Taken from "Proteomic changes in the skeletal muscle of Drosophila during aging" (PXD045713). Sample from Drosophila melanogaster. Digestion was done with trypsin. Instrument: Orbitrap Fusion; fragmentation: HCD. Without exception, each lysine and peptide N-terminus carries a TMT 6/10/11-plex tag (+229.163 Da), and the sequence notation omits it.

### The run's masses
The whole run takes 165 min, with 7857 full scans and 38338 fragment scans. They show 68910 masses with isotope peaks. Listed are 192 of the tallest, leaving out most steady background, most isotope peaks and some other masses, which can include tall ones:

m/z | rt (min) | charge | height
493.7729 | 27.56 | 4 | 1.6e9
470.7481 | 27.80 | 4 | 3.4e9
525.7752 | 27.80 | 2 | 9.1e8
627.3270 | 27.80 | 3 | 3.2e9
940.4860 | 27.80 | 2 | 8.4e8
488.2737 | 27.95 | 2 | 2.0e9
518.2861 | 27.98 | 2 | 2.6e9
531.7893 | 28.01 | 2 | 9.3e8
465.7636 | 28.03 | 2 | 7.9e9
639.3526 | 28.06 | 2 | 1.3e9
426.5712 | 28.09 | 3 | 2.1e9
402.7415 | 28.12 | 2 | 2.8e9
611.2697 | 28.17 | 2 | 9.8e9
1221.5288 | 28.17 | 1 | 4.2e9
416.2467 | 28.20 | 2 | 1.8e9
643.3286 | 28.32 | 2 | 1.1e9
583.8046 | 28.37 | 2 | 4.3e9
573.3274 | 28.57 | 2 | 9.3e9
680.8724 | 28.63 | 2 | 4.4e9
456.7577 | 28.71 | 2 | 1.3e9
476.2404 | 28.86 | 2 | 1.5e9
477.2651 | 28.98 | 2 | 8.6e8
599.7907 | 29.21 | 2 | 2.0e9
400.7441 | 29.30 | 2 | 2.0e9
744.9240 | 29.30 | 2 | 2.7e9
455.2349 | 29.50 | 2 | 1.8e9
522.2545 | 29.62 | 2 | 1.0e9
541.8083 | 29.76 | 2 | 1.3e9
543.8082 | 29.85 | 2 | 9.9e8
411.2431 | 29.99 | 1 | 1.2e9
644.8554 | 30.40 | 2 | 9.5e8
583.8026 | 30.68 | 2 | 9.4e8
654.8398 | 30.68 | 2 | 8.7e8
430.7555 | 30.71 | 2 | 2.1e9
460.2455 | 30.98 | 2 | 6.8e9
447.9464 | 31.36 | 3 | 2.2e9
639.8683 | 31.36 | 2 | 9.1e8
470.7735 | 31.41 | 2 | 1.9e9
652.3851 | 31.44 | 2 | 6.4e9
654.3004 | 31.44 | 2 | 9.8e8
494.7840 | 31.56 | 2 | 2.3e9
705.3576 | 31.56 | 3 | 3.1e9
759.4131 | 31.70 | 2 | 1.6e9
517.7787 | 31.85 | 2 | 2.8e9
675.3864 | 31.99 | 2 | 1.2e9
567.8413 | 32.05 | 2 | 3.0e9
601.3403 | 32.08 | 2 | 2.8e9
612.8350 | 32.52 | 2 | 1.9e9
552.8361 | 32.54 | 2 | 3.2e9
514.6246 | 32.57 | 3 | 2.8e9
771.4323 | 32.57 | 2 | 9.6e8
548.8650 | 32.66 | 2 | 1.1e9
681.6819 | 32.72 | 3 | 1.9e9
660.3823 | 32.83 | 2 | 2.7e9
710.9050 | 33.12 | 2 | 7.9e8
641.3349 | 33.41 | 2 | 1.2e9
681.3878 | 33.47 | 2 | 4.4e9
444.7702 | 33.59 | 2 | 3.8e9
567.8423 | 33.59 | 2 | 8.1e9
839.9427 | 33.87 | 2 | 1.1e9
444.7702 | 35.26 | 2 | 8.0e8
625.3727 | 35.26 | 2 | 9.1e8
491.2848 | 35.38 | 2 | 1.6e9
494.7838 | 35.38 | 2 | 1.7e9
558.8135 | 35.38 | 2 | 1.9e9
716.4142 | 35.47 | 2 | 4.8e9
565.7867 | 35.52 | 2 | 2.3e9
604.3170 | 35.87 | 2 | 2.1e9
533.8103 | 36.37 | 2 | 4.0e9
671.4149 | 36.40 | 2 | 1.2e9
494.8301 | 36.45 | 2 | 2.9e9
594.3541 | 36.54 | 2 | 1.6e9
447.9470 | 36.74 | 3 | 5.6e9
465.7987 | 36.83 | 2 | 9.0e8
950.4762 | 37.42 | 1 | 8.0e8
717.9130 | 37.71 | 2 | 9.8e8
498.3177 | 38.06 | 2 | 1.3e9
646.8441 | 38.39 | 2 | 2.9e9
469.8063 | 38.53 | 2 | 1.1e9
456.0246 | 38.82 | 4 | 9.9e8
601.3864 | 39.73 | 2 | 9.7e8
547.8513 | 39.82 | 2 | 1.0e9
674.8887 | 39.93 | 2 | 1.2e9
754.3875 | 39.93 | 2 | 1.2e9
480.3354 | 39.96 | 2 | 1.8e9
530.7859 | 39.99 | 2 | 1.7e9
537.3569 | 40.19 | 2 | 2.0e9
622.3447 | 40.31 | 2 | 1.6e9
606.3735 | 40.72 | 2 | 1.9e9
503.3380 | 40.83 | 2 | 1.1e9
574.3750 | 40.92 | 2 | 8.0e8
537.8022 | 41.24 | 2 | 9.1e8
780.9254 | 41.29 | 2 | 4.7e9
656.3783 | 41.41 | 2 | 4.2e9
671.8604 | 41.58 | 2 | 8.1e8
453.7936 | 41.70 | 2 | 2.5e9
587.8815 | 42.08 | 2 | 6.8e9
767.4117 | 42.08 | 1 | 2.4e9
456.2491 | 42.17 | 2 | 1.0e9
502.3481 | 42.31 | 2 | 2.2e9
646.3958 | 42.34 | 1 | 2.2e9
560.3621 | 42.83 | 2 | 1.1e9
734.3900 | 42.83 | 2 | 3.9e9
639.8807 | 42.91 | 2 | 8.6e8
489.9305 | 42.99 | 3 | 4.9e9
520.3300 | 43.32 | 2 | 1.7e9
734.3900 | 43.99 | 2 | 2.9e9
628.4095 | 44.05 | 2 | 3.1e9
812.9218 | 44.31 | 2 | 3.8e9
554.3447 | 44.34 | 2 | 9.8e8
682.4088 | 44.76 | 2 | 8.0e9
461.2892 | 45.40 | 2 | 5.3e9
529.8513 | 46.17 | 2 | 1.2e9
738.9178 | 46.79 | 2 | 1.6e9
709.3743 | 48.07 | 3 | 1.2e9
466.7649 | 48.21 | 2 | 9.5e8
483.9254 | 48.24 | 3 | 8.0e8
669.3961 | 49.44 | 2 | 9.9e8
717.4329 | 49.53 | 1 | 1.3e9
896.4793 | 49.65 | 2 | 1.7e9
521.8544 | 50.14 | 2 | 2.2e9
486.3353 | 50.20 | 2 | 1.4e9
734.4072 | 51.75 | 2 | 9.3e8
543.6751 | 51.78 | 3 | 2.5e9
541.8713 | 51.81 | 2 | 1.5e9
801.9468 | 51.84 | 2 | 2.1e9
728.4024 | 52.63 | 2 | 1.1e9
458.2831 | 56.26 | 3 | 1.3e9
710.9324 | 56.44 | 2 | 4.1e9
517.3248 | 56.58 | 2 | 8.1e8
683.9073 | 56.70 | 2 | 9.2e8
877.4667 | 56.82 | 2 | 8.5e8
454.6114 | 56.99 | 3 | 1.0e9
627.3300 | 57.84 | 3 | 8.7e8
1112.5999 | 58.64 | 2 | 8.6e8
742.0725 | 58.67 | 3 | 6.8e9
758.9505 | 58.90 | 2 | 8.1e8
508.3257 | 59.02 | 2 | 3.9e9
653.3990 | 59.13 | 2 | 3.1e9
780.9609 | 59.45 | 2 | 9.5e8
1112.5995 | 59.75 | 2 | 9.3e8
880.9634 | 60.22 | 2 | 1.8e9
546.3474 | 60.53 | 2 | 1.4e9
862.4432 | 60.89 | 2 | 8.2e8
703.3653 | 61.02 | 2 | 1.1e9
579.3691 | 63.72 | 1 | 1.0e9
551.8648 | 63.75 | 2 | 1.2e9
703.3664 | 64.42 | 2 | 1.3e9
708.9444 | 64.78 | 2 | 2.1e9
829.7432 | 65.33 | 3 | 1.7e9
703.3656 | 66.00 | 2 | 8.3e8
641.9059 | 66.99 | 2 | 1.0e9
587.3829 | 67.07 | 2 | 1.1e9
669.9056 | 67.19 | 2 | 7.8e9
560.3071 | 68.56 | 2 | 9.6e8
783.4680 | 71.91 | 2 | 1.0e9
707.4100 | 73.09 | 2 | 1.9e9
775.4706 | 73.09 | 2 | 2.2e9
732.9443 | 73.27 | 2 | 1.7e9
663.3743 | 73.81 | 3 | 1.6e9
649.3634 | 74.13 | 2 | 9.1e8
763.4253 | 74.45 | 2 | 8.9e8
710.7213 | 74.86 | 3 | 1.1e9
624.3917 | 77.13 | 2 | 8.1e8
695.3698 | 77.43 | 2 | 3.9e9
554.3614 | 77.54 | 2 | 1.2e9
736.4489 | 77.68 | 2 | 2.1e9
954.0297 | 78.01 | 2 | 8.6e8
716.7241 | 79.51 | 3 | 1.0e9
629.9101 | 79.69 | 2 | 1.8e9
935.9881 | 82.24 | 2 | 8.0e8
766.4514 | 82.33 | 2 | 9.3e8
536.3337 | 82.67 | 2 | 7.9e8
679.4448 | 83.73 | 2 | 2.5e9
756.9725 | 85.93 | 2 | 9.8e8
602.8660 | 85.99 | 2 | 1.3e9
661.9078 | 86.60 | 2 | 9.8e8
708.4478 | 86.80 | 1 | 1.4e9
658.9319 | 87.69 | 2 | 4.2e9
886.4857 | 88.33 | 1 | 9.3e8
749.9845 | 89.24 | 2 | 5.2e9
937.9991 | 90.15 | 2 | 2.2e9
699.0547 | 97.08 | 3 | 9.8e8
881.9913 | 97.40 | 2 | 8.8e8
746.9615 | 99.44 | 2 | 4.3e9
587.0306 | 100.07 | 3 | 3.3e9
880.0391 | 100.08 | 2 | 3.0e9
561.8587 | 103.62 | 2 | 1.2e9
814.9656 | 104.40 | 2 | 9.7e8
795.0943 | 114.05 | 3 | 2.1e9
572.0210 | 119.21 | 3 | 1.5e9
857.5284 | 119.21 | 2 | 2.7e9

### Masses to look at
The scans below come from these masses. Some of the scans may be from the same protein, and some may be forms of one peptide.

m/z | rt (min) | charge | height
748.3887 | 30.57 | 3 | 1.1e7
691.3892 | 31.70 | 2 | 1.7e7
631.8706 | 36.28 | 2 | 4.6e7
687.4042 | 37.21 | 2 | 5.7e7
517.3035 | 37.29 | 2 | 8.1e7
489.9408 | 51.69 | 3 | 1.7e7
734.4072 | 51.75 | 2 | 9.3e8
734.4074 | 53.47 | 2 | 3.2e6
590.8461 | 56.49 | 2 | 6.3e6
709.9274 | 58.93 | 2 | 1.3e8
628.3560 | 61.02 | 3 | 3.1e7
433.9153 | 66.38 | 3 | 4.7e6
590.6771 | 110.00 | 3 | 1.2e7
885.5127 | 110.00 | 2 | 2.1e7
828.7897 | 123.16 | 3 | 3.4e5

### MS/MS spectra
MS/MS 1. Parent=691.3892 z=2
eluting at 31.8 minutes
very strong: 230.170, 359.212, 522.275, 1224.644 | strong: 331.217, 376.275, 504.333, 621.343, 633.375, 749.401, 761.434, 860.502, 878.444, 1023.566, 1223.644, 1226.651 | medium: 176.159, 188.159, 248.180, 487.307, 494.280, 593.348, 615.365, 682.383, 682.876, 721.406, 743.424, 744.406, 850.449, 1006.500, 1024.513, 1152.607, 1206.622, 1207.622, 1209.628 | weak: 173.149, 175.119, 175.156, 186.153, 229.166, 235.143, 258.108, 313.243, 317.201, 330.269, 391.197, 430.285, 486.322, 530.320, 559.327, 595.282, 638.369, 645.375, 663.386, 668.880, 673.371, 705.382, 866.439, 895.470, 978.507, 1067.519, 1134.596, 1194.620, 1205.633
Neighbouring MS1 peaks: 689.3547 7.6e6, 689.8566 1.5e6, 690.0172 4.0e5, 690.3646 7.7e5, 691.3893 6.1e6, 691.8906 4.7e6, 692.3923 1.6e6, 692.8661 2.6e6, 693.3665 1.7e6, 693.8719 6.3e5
Labelled peaks: cleaved tag = 230.170; b1 = 359.212; b2 = 522.275; b3 = 621.343; y4 = 761.434; y2 = 504.333; b4 = 749.401; y1 = 376.275; b5 = 878.444; y6 = 1023.566; y3 = 633.375; y5 = 860.502; a1 = 331.217; a2 = 494.280; b6 = 1006.500; a3 = 593.348; precursor-NH3^2 = 682.876; y4-NH3 = 744.406; a5 = 850.449; precursor-H2O^2 = 682.383; y2-NH3 = 487.307; a4 = 721.406; y4-H2O = 743.424; y3-H2O = 615.365; a6 = 978.507; int. QE = 258.108; y2-H2O = 486.322; int. YVQ = 391.197
Sequences that fit:
- EYVQEQK 99%
Source protein: Protein vav (Vav, Q9NHV9)

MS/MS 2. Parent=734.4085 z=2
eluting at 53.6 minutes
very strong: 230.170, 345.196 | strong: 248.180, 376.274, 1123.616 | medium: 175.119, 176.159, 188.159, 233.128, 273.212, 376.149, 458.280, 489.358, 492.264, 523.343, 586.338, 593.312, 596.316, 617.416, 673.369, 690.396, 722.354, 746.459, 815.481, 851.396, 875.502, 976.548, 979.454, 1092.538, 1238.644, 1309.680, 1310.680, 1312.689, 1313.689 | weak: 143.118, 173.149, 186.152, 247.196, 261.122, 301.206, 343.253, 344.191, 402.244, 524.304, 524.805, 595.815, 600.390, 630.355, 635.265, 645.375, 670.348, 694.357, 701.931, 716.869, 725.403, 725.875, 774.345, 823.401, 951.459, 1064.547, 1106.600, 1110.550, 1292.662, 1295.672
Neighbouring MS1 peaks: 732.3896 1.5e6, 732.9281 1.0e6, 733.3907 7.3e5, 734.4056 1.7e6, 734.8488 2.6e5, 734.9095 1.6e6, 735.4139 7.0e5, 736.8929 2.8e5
Labelled peaks: b1 = 345.196; cleaved tag = 230.170; y7 = 1123.616; y1 = 376.274; b6 = 979.454; y2 = 489.358; b5 = 851.396; y3 = 617.416; y4 = 746.459; y6 = 976.548; b4 = 722.354; b2 = 492.264; b7 = 1092.538; b3 = 593.312; y5 = 875.502; a6 = 951.459; precursor-H2O^2 = 725.403; a5 = 823.401; a4 = 694.357; y3-NH3 = 600.390; a7 = 1064.547; y7-NH3 = 1106.600
Sequences that fit:
- DFTEEQLK 99%
Source protein: Muscle-specific protein 20 (Mp20, P14318)

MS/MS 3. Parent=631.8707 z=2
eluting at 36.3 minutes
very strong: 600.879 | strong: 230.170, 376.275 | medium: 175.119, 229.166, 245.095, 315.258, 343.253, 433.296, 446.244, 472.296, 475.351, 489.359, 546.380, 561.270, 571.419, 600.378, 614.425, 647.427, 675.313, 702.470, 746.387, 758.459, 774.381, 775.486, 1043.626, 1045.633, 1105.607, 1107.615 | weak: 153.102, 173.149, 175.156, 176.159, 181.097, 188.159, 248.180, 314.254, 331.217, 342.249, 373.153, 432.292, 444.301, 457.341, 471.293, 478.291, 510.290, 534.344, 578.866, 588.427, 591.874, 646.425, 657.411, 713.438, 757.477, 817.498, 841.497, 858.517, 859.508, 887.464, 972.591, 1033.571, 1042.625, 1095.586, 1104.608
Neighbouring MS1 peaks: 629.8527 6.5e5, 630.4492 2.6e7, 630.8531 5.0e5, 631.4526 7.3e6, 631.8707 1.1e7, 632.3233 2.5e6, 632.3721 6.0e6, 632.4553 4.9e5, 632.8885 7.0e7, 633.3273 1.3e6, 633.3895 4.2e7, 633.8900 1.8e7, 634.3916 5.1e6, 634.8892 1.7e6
Labelled peaks: cleaved tag = 230.170; y1 = 376.275; b3 = 561.270; y2 = 489.359; b5 = 774.381; b4 = 675.313; y4 = 702.470; a5 = 746.387; b2 = 446.244; b6 = 887.464; y5 = 817.498; y3 = 588.427; b1 = 331.217
Sequences that fit:
- TDDNVIK 99%
Source protein: Protein vav (Vav, Q9NHV9)

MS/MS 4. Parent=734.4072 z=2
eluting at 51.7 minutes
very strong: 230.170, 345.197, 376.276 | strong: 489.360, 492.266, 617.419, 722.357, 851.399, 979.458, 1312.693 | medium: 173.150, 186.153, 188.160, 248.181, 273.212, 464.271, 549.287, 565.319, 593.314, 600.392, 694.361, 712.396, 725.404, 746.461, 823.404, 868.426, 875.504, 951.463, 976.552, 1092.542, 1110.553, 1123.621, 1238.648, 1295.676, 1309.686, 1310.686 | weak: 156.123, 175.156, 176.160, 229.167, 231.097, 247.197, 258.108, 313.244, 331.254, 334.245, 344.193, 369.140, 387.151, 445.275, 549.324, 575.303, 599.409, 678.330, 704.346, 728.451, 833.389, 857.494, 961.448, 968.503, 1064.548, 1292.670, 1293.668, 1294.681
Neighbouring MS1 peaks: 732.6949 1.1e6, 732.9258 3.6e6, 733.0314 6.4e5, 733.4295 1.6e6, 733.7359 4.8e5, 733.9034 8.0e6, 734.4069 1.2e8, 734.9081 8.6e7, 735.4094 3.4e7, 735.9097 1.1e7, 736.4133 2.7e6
Same precursor as scan 2, but 2 min earlier. The peaks in common include that scan's b7, y1, y2, y3, y4, y5, y6 and y7.
Labelled peaks: cleaved tag = 230.170; b1 = 345.197; y1 = 376.276; b5 = 851.399; b6 = 979.458; b4 = 722.357; y2 = 489.360; b2 = 492.266; y3 = 617.419; b3 = 593.314; y4 = 746.461; a2 = 464.271; y6 = 976.552; y5 = 875.504; b7 = 1092.542; precursor-H2O^2 = 725.404; y7 = 1123.621; a4 = 694.361; a5 = 823.404; a6 = 951.463; a3 = 565.319; y3-NH3 = 600.392; y4-H2O = 728.451; b4-H2O = 704.346; b3-H2O = 575.303; a7 = 1064.548; y5-H2O = 857.494; y3-H2O = 599.409; int. EQ = 258.108; b6-H2O = 961.448; int. TE = 231.097; int. EEQ-H2O = 369.140; b5-H2O = 833.389; int. EEQ = 387.151
Sequences that fit:
- DFTEEQLK 99%
Source protein: Muscle-specific protein 20 (Mp20, P14318)

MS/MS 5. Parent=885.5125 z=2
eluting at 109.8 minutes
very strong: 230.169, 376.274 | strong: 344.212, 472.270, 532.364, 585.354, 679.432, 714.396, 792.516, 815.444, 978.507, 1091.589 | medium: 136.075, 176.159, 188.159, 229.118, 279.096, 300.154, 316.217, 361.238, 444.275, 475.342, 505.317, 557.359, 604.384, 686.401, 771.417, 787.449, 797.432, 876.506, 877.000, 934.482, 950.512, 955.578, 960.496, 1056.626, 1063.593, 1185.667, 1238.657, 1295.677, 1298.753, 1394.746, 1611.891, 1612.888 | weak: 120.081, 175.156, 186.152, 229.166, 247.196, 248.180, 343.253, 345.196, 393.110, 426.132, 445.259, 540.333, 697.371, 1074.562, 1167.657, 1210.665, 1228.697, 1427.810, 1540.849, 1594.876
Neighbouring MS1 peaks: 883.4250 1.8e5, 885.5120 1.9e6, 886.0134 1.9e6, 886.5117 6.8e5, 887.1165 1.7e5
Labelled peaks: cleaved tag = 230.169; y1 = 376.274; b2 = 472.270; y3 = 532.364; b4 = 714.396; y4 = 679.432; b6 = 978.507; b5 = 815.444; b1 = 344.212; b7 = 1091.589; b3 = 585.354; y5 = 792.516; y7 = 1056.626; a2 = 444.275; a6 = 950.512; y2 = 475.342; b8 = 1238.657; y8 = 1185.667; y6 = 955.578; b6-H2O = 960.496; precursor-NH3^2 = 877.000; b9 = 1295.677; a3 = 557.359; a4 = 686.401; b5-H2O = 797.432; y9 = 1298.753; a1 = 316.217; b10 = 1394.746; a5 = 787.449; a7 = 1063.593; imm(Y) = 136.075; precursor-H2O^2 = 876.506; a8 = 1210.665; imm(F) = 120.081; b4-NH3 = 697.371; b7-NH3 = 1074.562; y8-H2O = 1167.657
Sequences that fit:
- NQLETYLFGVK 99%
Source protein: Heat shock protein 68 (Hsp68, O97125)

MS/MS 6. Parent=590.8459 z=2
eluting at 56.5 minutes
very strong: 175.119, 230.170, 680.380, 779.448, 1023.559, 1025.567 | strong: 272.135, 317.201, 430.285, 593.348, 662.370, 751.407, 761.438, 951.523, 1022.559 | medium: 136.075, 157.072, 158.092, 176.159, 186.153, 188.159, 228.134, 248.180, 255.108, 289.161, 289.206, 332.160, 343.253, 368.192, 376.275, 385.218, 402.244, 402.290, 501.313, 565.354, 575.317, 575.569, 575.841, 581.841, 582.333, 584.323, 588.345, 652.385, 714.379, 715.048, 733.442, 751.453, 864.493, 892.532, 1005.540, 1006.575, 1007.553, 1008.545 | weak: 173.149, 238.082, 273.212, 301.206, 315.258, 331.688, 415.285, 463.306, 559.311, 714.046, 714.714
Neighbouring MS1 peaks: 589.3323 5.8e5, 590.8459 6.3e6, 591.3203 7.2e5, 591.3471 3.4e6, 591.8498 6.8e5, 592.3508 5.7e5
Labelled peaks: b4 = 680.380; cleaved tag = 230.170; b5 = 779.448; y1 = 175.119; b1 = 317.201; y2-NH3 = 272.135; y6 = 751.407; b3 = 593.348; b4-H2O = 662.370; b2 = 430.285; b5-H2O = 761.438; b6 = 892.532; y7 = 864.493; a5 = 751.453; precursor-NH3^2 = 582.333; a2 = 402.290; y5 = 588.345; precursor-H2O^2 = 581.841; a1 = 289.206; y1-NH3 = 158.092; y3-NH3 = 385.218; y2 = 289.161; a4 = 652.385; y3 = 402.244; a3 = 565.354; imm(Y) = 136.075; b7 = 1006.575; int. IN = 228.134; y4 = 501.313
Sequences that fit:
- SIYSVINR 99%
Source protein: N-acetylgalactosaminyltransferase 4 (Pgant4, Q8IA42)

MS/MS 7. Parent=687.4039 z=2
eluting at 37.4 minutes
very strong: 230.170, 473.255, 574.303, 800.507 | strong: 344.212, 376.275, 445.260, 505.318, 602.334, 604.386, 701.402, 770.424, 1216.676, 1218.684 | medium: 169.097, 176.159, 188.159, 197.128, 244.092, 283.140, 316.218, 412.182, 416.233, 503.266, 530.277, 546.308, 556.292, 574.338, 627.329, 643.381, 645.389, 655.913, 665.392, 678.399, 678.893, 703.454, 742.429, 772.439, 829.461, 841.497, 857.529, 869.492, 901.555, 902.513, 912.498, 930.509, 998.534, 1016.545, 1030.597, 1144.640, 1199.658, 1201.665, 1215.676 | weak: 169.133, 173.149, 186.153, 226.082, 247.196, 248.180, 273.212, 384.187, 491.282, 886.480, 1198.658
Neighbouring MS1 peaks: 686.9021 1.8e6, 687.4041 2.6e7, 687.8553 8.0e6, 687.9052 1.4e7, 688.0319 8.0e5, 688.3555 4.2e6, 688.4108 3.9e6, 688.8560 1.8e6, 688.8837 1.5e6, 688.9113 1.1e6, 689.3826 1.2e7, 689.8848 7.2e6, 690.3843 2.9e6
Labelled peaks: y5 = 800.507; cleaved tag = 230.170; b2 = 473.255; b3 = 574.303; y1 = 376.275; y2 = 505.318; y3 = 604.386; b1 = 344.212; b5 = 770.424; a2 = 445.260; y6 = 901.555; b6 = 869.492; a3 = 546.308; b7 = 998.534; precursor-NH3^2 = 678.893; a5 = 742.429; precursor-H2O^2 = 678.399; a1 = 316.218; y7 = 1030.597; y4 = 703.454; b3-H2O = 556.292; a6 = 841.497; int. PV = 197.128; int. PV-CO = 169.133
Sequences that fit:
- NETPVVEK 99%
Source protein: Anon1A4 (Df31, O16043)

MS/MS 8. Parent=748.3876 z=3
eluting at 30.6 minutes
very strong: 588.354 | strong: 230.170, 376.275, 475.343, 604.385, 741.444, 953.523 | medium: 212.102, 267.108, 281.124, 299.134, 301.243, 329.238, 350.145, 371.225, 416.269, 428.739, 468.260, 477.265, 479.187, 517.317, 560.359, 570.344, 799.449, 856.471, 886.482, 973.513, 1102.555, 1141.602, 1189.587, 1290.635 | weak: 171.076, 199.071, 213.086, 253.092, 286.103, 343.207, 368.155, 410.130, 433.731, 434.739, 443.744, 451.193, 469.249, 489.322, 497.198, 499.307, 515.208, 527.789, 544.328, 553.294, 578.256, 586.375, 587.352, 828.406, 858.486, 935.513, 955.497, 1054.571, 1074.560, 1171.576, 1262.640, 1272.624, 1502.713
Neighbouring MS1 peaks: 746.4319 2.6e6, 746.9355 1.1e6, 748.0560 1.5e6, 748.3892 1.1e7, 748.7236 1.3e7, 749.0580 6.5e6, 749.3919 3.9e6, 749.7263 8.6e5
Labelled peaks: b4 = 588.354; y2 = 475.343; y6 = 953.523; y3 = 604.385; y1 = 376.275; y4 = 741.444; cleaved tag = 230.170; b3 = 517.317; y4^2 = 371.225; y6^2 = 477.265; b6 = 799.449; int. PN = 212.102; b1 = 329.238; y5 = 856.471; a4 = 560.359; int. PDH = 350.145; b9 = 1102.555; b7 = 886.482; b2 = 416.269; b4-H2O = 570.344; int. PDHE = 479.187; a1 = 301.243; b10 = 1189.587; b8 = 973.513; int. PNS = 299.134; y6-H2O^2 = 468.260; int. PNS-H2O = 281.124; int. HE = 267.108; b11 = 1290.635; y8 = 1141.602; y5^2 = 428.739; y3-H2O = 586.375; b3-H2O = 499.307; y13^2 = 828.406; b8-H2O = 955.497; y7^2 = 527.789; b10-H2O = 1171.576; a3 = 489.322; a9 = 1074.560; int. PDHEV = 578.256; a11 = 1262.640; a7 = 858.486; y7 = 1054.571; int. DH = 253.092; b11-H2O = 1272.624; y6-H2O = 935.513; b13 = 1502.713; int. PNSSE = 515.208; int. TPDH = 451.193; int. PD = 213.086
Sequences that fit:
- VSTAPNSSESTPDHEVK 99%
Source protein: Trafficking protein particle complex subunit 11 (gry, Q8IRE3)

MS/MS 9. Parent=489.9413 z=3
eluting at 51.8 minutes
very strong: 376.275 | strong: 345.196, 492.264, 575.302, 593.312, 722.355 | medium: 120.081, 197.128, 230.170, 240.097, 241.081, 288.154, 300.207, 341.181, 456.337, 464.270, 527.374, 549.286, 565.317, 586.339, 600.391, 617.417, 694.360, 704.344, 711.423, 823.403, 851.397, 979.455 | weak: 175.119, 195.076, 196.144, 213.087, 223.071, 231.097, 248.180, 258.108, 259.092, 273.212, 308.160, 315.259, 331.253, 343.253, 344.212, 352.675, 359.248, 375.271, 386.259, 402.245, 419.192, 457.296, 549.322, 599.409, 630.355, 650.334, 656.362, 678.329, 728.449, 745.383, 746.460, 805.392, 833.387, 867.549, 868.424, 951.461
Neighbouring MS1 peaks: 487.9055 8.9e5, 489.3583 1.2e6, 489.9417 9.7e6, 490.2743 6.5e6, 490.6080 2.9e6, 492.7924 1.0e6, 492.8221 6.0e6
Same neutral mass as scan 2, at another charge, but 2 min earlier. Recurring here: scan 2's b2, b3, b4, b5, b6, y1, y3 and y4.
Labelled peaks: y1 = 376.275; b4 = 722.355; b3 = 593.312; b1 = 345.196; b2 = 492.264; b3-H2O = 575.302; cleaved tag = 230.170; y3-NH3 = 600.391; b5 = 851.397; a4 = 694.360; a2 = 464.270; y3 = 617.417; a3 = 565.317; a5 = 823.403; int. EQ-H2O = 240.097; int. EE-H2O = 241.081; b6 = 979.455; imm(F) = 120.081; b4-H2O = 704.344; y4 = 746.460; a6 = 951.461; int. EE = 259.092; y1-NH3 = 359.248; int. TE-H2O = 213.087; y4-H2O = 728.449; y3-H2O = 599.409; int. EQ = 258.108; int. TE = 231.097; b5-H2O = 833.387
Sequences that fit:
- DFTEEQLK 99%
Source protein: Muscle-specific protein 20 (Mp20, P14318)

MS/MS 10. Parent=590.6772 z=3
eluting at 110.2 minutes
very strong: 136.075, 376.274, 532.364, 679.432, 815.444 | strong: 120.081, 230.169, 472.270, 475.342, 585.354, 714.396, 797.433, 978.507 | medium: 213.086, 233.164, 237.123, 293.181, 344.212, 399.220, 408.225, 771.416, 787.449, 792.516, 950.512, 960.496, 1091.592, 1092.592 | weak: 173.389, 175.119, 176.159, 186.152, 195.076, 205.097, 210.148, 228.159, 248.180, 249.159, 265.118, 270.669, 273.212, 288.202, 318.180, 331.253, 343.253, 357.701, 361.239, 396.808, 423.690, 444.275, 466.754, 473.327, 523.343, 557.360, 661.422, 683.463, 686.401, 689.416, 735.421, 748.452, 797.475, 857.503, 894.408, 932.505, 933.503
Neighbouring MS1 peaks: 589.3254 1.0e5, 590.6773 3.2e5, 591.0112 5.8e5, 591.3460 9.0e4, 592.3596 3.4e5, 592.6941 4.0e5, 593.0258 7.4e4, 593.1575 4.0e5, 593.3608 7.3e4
The same neutral mass as scan 5, at another charge and at about the same time. Shared peaks include scan 5's b5, b6, b7, y1, y2, y3, y4 and y5.
Labelled peaks: y3 = 532.364; y1 = 376.274; imm(Y) = 136.075; y4 = 679.432; b5 = 815.444; b5-H2O = 797.433; b4 = 714.396; b2 = 472.270; imm(F) = 120.081; cleaved tag = 230.169; b6 = 978.507; b3 = 585.354; y2 = 475.342; a6 = 950.512; b6-H2O = 960.496; b7+i = 1092.592; y5 = 792.516; b7 = 1091.592; b1 = 344.212; a5 = 787.449; int. TY-CO = 237.123; a4 = 686.401; a3 = 557.360; int. FG = 205.097; a2 = 444.275; int. TY = 265.118; y4-H2O = 661.422; int. LFG = 318.180
Sequences that fit:
- NQLETYLFGVK 99%
Source protein: Heat shock protein 68 (Hsp68, O97125)

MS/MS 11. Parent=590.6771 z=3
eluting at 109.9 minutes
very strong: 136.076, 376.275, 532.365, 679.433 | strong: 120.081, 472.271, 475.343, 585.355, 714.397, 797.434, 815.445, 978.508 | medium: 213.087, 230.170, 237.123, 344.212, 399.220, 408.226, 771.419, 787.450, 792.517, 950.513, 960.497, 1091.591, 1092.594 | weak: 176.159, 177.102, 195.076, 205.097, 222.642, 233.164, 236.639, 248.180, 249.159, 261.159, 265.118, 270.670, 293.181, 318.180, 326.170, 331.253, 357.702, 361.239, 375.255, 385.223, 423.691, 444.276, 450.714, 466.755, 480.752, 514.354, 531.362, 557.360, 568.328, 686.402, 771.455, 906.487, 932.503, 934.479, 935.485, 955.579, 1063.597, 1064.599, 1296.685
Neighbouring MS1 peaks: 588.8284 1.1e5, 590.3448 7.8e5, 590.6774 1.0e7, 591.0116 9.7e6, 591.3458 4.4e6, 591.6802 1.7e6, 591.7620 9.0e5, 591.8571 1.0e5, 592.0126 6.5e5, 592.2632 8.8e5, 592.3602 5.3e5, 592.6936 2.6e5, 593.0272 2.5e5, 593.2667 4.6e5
The same precursor as scan 10 and at about the same time. Recurring here: that scan's b5, b6, b7, y1, y2, y3, y4 and y5.
Labelled peaks: y3 = 532.365; y4 = 679.433; imm(Y) = 136.076; y1 = 376.275; b5 = 815.445; b5-H2O = 797.434; b4 = 714.397; b2 = 472.271; b6 = 978.508; imm(F) = 120.081; b3 = 585.355; y2 = 475.343; cleaved tag = 230.170; b6-H2O = 960.497; a6 = 950.513; y5 = 792.517; b7+i = 1092.594; b7 = 1091.591; a5 = 787.450; int. TY-CO = 237.123; b1 = 344.212; a4 = 686.402; a3 = 557.360; int. LF-CO = 233.164; int. FG = 205.097; a2 = 444.276; int. TY = 265.118; int. FG-CO = 177.102; a7+i = 1064.599; int. LF = 261.159; b3-NH3 = 568.328; a7 = 1063.597; y3-H2O = 514.354; int. LFG = 318.180; y6 = 955.579
Sequences that fit:
- NQLETYLFGVK 99%
Source protein: Heat shock protein 68 (Hsp68, O97125)

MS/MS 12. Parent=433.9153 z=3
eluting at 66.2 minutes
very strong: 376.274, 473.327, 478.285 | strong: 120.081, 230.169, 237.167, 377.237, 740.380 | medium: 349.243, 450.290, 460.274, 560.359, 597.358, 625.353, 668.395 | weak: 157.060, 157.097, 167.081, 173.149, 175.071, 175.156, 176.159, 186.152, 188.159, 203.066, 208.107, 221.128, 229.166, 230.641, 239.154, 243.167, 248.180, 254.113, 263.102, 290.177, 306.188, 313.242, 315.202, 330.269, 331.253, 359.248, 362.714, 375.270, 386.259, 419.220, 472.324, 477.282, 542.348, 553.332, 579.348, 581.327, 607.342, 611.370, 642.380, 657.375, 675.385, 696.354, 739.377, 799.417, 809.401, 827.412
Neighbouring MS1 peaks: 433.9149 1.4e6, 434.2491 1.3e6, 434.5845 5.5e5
Labelled peaks: y1 = 376.274; y2 = 473.327; b2 = 478.285; b4 = 740.380; cleaved tag = 230.169; imm(F) = 120.081; y2^2 = 237.167; b1 = 377.237; b3 = 625.353; a1 = 349.243; a2 = 450.290; b2-H2O = 460.274; a3 = 597.358; y3 = 560.359; b3-H2O = 607.342; int. FD = 263.102; a5 = 799.417; y4-H2O = 657.375; y4 = 675.385; int. DS-CO = 175.071; y1-NH3 = 359.248; b5-H2O = 809.401; b5 = 827.412; y3-H2O = 542.348; int. DS = 203.066
Sequences that fit:
- FTFDSPK 99%
Source protein: LD44267p (Dmel\CG1105, Q9VI53)

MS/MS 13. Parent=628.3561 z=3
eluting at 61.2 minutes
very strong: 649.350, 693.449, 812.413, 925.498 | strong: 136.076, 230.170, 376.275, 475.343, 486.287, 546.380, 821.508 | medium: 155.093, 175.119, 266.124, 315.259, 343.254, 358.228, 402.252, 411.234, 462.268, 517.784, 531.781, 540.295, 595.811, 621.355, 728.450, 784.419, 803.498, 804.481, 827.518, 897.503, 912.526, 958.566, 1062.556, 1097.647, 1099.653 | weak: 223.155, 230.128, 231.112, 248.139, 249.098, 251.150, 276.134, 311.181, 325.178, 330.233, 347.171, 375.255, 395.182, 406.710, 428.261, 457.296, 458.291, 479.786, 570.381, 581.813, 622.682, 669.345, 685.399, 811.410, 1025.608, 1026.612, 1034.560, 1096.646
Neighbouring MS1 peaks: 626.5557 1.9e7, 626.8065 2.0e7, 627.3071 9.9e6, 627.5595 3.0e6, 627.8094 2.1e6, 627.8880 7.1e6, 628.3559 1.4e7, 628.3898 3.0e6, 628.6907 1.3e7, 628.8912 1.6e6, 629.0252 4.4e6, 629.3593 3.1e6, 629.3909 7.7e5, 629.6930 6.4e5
Labelled peaks: b4 = 812.413; b5 = 925.498; b3 = 649.350; y4 = 693.449; y1 = 376.275; y3 = 546.380; cleaved tag = 230.170; b2 = 486.287; y2 = 475.343; imm(Y) = 136.076; y5 = 821.508; a4 = 784.419; y5-NH3 = 804.481; b7^2 = 595.811; int. HQ = 266.124; b6^2 = 531.781; a5 = 897.503; b1 = 358.228; a3 = 621.355; y6 = 958.566; b6 = 1062.556; y6^2 = 479.786; int. LH = 251.150; precursor-NH3^3 = 622.682; a1 = 330.233; a6 = 1034.560; int. QFA = 347.171; a2 = 458.291; int. QF-CO = 248.139; b8^2 = 669.345; int. LH-CO = 223.155; int. QF = 276.134
Sequences that fit:
- QQYYLHQFAVK 99%
Source protein: alpha-glucosidase (Mal-A6, A1Z7F1)

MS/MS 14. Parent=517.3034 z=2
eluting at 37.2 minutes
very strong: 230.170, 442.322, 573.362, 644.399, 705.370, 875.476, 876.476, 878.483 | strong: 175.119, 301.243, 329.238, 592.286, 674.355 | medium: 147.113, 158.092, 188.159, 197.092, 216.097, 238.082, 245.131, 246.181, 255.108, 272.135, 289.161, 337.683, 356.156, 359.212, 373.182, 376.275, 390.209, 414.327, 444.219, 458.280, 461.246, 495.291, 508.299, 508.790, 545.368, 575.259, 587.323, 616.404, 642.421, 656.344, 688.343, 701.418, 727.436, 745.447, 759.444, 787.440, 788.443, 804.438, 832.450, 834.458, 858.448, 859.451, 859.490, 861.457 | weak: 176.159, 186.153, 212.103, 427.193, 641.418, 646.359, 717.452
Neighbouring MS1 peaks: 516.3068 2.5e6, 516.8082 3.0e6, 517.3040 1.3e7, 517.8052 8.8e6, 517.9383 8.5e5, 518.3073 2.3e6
Labelled peaks: cleaved tag = 230.170; b3 = 573.362; y6 = 705.370; b4 = 644.399; b2 = 442.322; y1 = 175.119; b1 = 329.238; a1 = 301.243; y5 = 592.286; b5 = 745.447; y2-NH3 = 272.135; y1-NH3 = 158.092; precursor-NH3^2 = 508.790; y4 = 461.246; b5-H2O = 727.436; a3 = 545.368; y3-NH3 = 373.182; precursor-H2O^2 = 508.299; y4-NH3 = 444.219; y2 = 289.161; y5-NH3 = 575.259; b6 = 859.490; a4 = 616.404; a2 = 414.327; y6-NH3 = 688.343; int. IM = 245.131; int. TN = 216.097; y3 = 390.209; a5 = 717.452
Sequences that fit:
- VIMATNR 85%
- VLMATNR 15%
Source protein: 26S proteasome regulatory subunit 6B (CG16916, E1UIA5) (or a close relative)

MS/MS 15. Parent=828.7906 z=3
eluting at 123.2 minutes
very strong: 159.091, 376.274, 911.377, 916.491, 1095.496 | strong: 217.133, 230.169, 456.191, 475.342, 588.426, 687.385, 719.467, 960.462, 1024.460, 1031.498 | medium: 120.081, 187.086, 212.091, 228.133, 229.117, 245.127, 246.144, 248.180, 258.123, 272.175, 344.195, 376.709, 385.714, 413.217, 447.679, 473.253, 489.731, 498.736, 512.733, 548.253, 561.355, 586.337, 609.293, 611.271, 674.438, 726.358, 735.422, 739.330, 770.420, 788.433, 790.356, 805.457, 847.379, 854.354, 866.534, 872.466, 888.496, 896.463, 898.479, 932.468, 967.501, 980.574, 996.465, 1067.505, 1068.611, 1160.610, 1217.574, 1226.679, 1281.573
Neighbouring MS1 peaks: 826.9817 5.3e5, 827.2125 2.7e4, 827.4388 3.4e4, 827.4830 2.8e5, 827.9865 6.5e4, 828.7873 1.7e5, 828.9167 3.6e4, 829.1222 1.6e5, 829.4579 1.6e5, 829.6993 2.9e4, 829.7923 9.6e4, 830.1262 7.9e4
Labelled peaks: b6 = 916.491; y1 = 376.274; y2 = 475.342; cleaved tag = 230.169; y4 = 719.467; y3 = 588.426; b4 = 687.385; b2 = 473.253; b3 = 586.337; b6-H2O = 898.479; b5 = 788.433; b8 = 1160.610; int. PFV = 344.195; b5-H2O = 770.420; a6 = 888.496; imm(F) = 120.081; y5 = 866.534; y6 = 980.574
Sequences that fit:
- QDLTTQPFVSASNFMIVK 99%
Source protein: Uninflatable, isoform C (uif, E1JHA6)

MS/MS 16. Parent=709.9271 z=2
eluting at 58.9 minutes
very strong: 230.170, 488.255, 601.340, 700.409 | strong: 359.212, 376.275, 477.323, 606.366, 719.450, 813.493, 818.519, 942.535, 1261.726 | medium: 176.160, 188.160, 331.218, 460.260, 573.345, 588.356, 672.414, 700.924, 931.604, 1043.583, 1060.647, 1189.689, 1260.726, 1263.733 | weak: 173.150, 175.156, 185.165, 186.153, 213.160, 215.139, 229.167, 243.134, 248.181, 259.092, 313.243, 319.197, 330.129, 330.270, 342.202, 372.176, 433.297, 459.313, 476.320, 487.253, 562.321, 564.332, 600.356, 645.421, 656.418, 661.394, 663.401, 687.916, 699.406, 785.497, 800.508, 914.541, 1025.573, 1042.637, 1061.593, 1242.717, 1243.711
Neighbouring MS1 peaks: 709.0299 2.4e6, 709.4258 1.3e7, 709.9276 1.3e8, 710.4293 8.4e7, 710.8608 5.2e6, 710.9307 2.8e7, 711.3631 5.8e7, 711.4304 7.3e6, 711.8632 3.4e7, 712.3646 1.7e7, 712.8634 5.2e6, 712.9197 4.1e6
Labelled peaks: b2 = 488.255; cleaved tag = 230.170; b3 = 601.340; b4 = 700.409; y2 = 477.323; y4 = 719.450; b1 = 359.212; y3 = 606.366; b5 = 813.493; y5 = 818.519; y1 = 376.275; b6 = 942.535; a2 = 460.260; a1 = 331.218; a3 = 573.345; y6 = 931.604; y7 = 1060.647; a4 = 672.414; precursor-H2O^2 = 700.924; b7 = 1043.583; y3-H2O = 588.356; int. EI = 243.134; a6 = 914.541; a5 = 785.497; int. EIV = 342.202; y7-H2O = 1042.637; int. IV = 213.160; int. EI-CO = 215.139; y2-H2O = 459.313; b7-H2O = 1025.573; int. IV-CO = 185.165; y5-H2O = 800.508
Sequences that fit:
- EEIVLETK 99%
Source protein: NADP-retinol dehydrogenase (CG30491;CG30495, Q7JUS1)

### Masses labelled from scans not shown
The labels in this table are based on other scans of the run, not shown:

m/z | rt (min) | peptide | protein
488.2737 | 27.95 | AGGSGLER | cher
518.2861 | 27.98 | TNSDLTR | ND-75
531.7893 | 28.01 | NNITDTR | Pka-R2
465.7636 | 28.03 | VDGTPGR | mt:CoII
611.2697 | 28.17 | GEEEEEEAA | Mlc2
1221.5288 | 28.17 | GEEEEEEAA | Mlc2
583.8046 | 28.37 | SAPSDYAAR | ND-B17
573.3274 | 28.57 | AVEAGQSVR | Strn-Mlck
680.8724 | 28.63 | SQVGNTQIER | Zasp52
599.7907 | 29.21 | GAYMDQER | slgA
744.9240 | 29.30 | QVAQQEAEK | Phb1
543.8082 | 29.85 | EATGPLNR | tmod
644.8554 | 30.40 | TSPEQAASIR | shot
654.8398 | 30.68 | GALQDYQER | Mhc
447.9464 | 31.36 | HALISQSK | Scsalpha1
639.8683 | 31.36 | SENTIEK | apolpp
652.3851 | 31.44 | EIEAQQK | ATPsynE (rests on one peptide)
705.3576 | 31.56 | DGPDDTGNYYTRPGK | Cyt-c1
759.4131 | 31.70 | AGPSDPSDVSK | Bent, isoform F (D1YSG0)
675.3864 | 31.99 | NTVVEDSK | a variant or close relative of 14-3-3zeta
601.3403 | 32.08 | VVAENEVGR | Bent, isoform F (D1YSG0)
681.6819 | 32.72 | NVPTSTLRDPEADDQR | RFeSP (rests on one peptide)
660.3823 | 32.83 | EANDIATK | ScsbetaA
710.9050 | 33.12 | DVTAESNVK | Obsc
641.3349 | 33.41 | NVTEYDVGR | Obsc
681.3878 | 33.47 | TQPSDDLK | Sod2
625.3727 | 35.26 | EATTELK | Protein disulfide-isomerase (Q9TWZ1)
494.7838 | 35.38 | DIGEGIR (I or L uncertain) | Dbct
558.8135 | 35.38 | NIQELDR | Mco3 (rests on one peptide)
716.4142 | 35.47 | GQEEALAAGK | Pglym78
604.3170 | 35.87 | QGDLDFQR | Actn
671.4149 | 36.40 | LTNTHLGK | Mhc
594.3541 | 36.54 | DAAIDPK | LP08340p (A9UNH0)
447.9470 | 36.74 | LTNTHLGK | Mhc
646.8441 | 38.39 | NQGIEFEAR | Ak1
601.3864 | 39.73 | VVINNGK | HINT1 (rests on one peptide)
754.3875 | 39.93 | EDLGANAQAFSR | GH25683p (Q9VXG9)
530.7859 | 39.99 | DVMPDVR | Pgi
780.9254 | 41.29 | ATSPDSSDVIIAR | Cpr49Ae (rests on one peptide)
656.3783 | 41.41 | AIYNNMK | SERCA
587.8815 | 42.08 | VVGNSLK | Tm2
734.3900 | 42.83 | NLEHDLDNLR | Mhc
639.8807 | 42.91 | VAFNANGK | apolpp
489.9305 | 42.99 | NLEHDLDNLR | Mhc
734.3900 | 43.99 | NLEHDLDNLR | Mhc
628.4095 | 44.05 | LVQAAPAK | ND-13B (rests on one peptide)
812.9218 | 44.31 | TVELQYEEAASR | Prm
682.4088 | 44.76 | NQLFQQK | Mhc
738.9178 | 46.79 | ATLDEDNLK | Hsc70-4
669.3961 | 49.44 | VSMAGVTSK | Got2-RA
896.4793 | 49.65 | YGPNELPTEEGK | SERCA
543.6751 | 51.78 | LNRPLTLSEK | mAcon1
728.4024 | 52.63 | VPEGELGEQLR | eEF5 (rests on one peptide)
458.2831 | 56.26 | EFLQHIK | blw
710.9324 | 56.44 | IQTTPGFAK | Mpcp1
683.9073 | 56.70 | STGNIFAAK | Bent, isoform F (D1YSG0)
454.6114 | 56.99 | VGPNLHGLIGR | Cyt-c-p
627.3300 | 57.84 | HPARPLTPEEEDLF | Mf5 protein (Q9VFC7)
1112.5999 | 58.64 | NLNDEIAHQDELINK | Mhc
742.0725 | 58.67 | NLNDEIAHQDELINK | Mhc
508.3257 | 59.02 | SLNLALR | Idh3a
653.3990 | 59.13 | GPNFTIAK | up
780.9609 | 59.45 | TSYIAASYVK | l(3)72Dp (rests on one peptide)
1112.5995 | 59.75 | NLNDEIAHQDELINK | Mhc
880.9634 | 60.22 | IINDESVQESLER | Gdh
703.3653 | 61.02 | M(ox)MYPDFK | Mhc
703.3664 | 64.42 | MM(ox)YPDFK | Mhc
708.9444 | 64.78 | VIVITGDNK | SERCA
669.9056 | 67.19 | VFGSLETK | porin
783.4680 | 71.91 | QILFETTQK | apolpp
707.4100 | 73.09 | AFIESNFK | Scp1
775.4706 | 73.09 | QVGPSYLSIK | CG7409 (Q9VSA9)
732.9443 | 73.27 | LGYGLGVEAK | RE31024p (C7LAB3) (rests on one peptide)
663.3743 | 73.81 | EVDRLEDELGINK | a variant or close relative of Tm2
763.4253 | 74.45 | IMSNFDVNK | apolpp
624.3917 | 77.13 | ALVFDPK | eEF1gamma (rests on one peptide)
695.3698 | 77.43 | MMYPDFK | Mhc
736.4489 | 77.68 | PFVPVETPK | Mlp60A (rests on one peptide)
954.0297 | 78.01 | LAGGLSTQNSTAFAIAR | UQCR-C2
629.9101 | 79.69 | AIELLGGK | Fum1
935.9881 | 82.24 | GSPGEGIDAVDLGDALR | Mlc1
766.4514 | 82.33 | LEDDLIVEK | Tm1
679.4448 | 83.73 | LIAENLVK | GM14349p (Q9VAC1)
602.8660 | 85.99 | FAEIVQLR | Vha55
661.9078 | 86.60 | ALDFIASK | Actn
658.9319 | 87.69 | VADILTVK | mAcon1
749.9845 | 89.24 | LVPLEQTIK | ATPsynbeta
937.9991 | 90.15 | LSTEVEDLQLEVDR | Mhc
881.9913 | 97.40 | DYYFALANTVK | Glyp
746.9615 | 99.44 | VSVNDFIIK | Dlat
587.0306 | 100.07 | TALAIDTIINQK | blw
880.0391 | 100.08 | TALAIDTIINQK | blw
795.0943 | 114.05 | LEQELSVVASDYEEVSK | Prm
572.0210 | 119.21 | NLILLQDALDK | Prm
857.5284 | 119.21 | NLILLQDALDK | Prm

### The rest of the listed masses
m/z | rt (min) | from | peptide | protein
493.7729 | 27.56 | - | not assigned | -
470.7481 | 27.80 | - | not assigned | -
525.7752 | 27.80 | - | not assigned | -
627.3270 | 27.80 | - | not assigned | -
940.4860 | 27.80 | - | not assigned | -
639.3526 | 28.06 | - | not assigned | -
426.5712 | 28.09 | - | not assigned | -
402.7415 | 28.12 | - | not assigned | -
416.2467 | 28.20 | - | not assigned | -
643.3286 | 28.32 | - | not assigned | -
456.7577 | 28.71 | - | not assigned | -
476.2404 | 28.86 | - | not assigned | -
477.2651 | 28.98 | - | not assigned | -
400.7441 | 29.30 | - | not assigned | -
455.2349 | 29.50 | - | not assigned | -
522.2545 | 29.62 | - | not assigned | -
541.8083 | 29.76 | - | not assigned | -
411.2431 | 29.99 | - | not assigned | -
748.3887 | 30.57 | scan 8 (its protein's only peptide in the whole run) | VSTAPNSSESTPDHEVK | gry (rests on one peptide)
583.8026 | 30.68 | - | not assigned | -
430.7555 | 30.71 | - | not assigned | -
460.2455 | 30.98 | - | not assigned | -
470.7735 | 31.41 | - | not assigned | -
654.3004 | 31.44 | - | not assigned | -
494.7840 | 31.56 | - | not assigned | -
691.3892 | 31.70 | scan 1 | EYVQEQK | Vav
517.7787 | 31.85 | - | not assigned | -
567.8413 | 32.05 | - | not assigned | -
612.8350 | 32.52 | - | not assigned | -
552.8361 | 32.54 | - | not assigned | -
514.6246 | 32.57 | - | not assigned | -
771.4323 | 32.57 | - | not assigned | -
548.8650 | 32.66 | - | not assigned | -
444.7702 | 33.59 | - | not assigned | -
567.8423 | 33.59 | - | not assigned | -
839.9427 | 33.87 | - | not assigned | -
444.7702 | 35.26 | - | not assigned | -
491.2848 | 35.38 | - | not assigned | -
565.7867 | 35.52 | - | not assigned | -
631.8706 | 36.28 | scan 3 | TDDNVIK | Vav
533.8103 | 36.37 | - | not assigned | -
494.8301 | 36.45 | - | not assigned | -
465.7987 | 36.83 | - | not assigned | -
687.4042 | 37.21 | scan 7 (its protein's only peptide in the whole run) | NETPVVEK | Df31 (rests on one peptide)
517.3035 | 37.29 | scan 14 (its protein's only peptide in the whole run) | VIMATNR | 26S proteasome regulatory subunit 6B (E1UIA5) (or a close relative) (rests on one peptide)
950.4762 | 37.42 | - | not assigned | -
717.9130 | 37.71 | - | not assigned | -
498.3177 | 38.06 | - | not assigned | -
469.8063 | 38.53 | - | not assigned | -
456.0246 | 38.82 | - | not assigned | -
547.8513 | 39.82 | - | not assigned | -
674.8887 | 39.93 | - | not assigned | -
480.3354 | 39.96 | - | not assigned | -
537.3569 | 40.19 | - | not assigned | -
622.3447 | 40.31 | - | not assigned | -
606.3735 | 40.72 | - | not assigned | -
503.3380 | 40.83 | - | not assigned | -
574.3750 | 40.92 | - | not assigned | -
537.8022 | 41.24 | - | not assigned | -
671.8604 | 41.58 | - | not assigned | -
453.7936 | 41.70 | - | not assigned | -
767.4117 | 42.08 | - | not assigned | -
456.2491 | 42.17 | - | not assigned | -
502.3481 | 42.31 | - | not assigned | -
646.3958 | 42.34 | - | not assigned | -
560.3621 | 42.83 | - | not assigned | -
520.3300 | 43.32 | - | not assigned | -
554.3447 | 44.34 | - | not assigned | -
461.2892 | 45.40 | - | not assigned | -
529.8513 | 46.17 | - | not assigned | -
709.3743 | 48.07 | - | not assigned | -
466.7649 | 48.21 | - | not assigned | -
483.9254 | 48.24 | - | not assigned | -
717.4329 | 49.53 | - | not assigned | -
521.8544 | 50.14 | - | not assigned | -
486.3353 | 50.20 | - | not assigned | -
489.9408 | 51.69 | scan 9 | DFTEEQLK | Mp20
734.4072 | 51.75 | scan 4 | DFTEEQLK | Mp20
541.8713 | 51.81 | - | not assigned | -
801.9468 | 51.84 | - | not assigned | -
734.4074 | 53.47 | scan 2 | DFTEEQLK | Mp20
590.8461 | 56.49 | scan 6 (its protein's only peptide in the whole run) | SIYSVINR | Pgant4 (rests on one peptide)
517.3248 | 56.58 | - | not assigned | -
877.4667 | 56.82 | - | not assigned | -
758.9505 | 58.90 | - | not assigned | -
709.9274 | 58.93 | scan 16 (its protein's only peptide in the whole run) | EEIVLETK | NADP-retinol dehydrogenase (Q7JUS1) (rests on one peptide)
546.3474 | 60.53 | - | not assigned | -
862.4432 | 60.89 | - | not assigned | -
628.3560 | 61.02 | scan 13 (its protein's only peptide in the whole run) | QQYYLHQFAVK | Mal-A6 (rests on one peptide)
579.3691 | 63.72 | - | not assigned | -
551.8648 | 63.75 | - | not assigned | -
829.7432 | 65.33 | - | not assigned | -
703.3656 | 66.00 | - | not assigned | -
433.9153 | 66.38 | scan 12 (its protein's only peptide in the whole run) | FTFDSPK | LD44267p (Q9VI53) (rests on one peptide)
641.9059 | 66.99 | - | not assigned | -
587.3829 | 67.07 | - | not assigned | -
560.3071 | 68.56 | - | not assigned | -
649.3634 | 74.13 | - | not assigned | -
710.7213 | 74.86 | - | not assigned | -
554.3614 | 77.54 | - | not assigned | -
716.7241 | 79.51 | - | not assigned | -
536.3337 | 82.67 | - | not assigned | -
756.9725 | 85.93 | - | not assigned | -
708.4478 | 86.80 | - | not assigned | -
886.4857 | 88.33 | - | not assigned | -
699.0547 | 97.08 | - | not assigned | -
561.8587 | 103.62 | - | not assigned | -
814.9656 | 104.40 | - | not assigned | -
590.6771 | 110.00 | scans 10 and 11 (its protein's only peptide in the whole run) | NQLETYLFGVK | Hsp68 (rests on one peptide)
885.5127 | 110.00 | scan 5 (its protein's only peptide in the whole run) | NQLETYLFGVK | Hsp68 (rests on one peptide)
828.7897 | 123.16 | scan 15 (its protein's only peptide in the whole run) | QDLTTQPFVSASNFMIVK | uif (rests on one peptide)

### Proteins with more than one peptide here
- Scans 1 and 3: 2 peptides of Protein vav (Vav, Q9NHV9). These scans cover residues 667-673 and 781-787 of its 793 residues.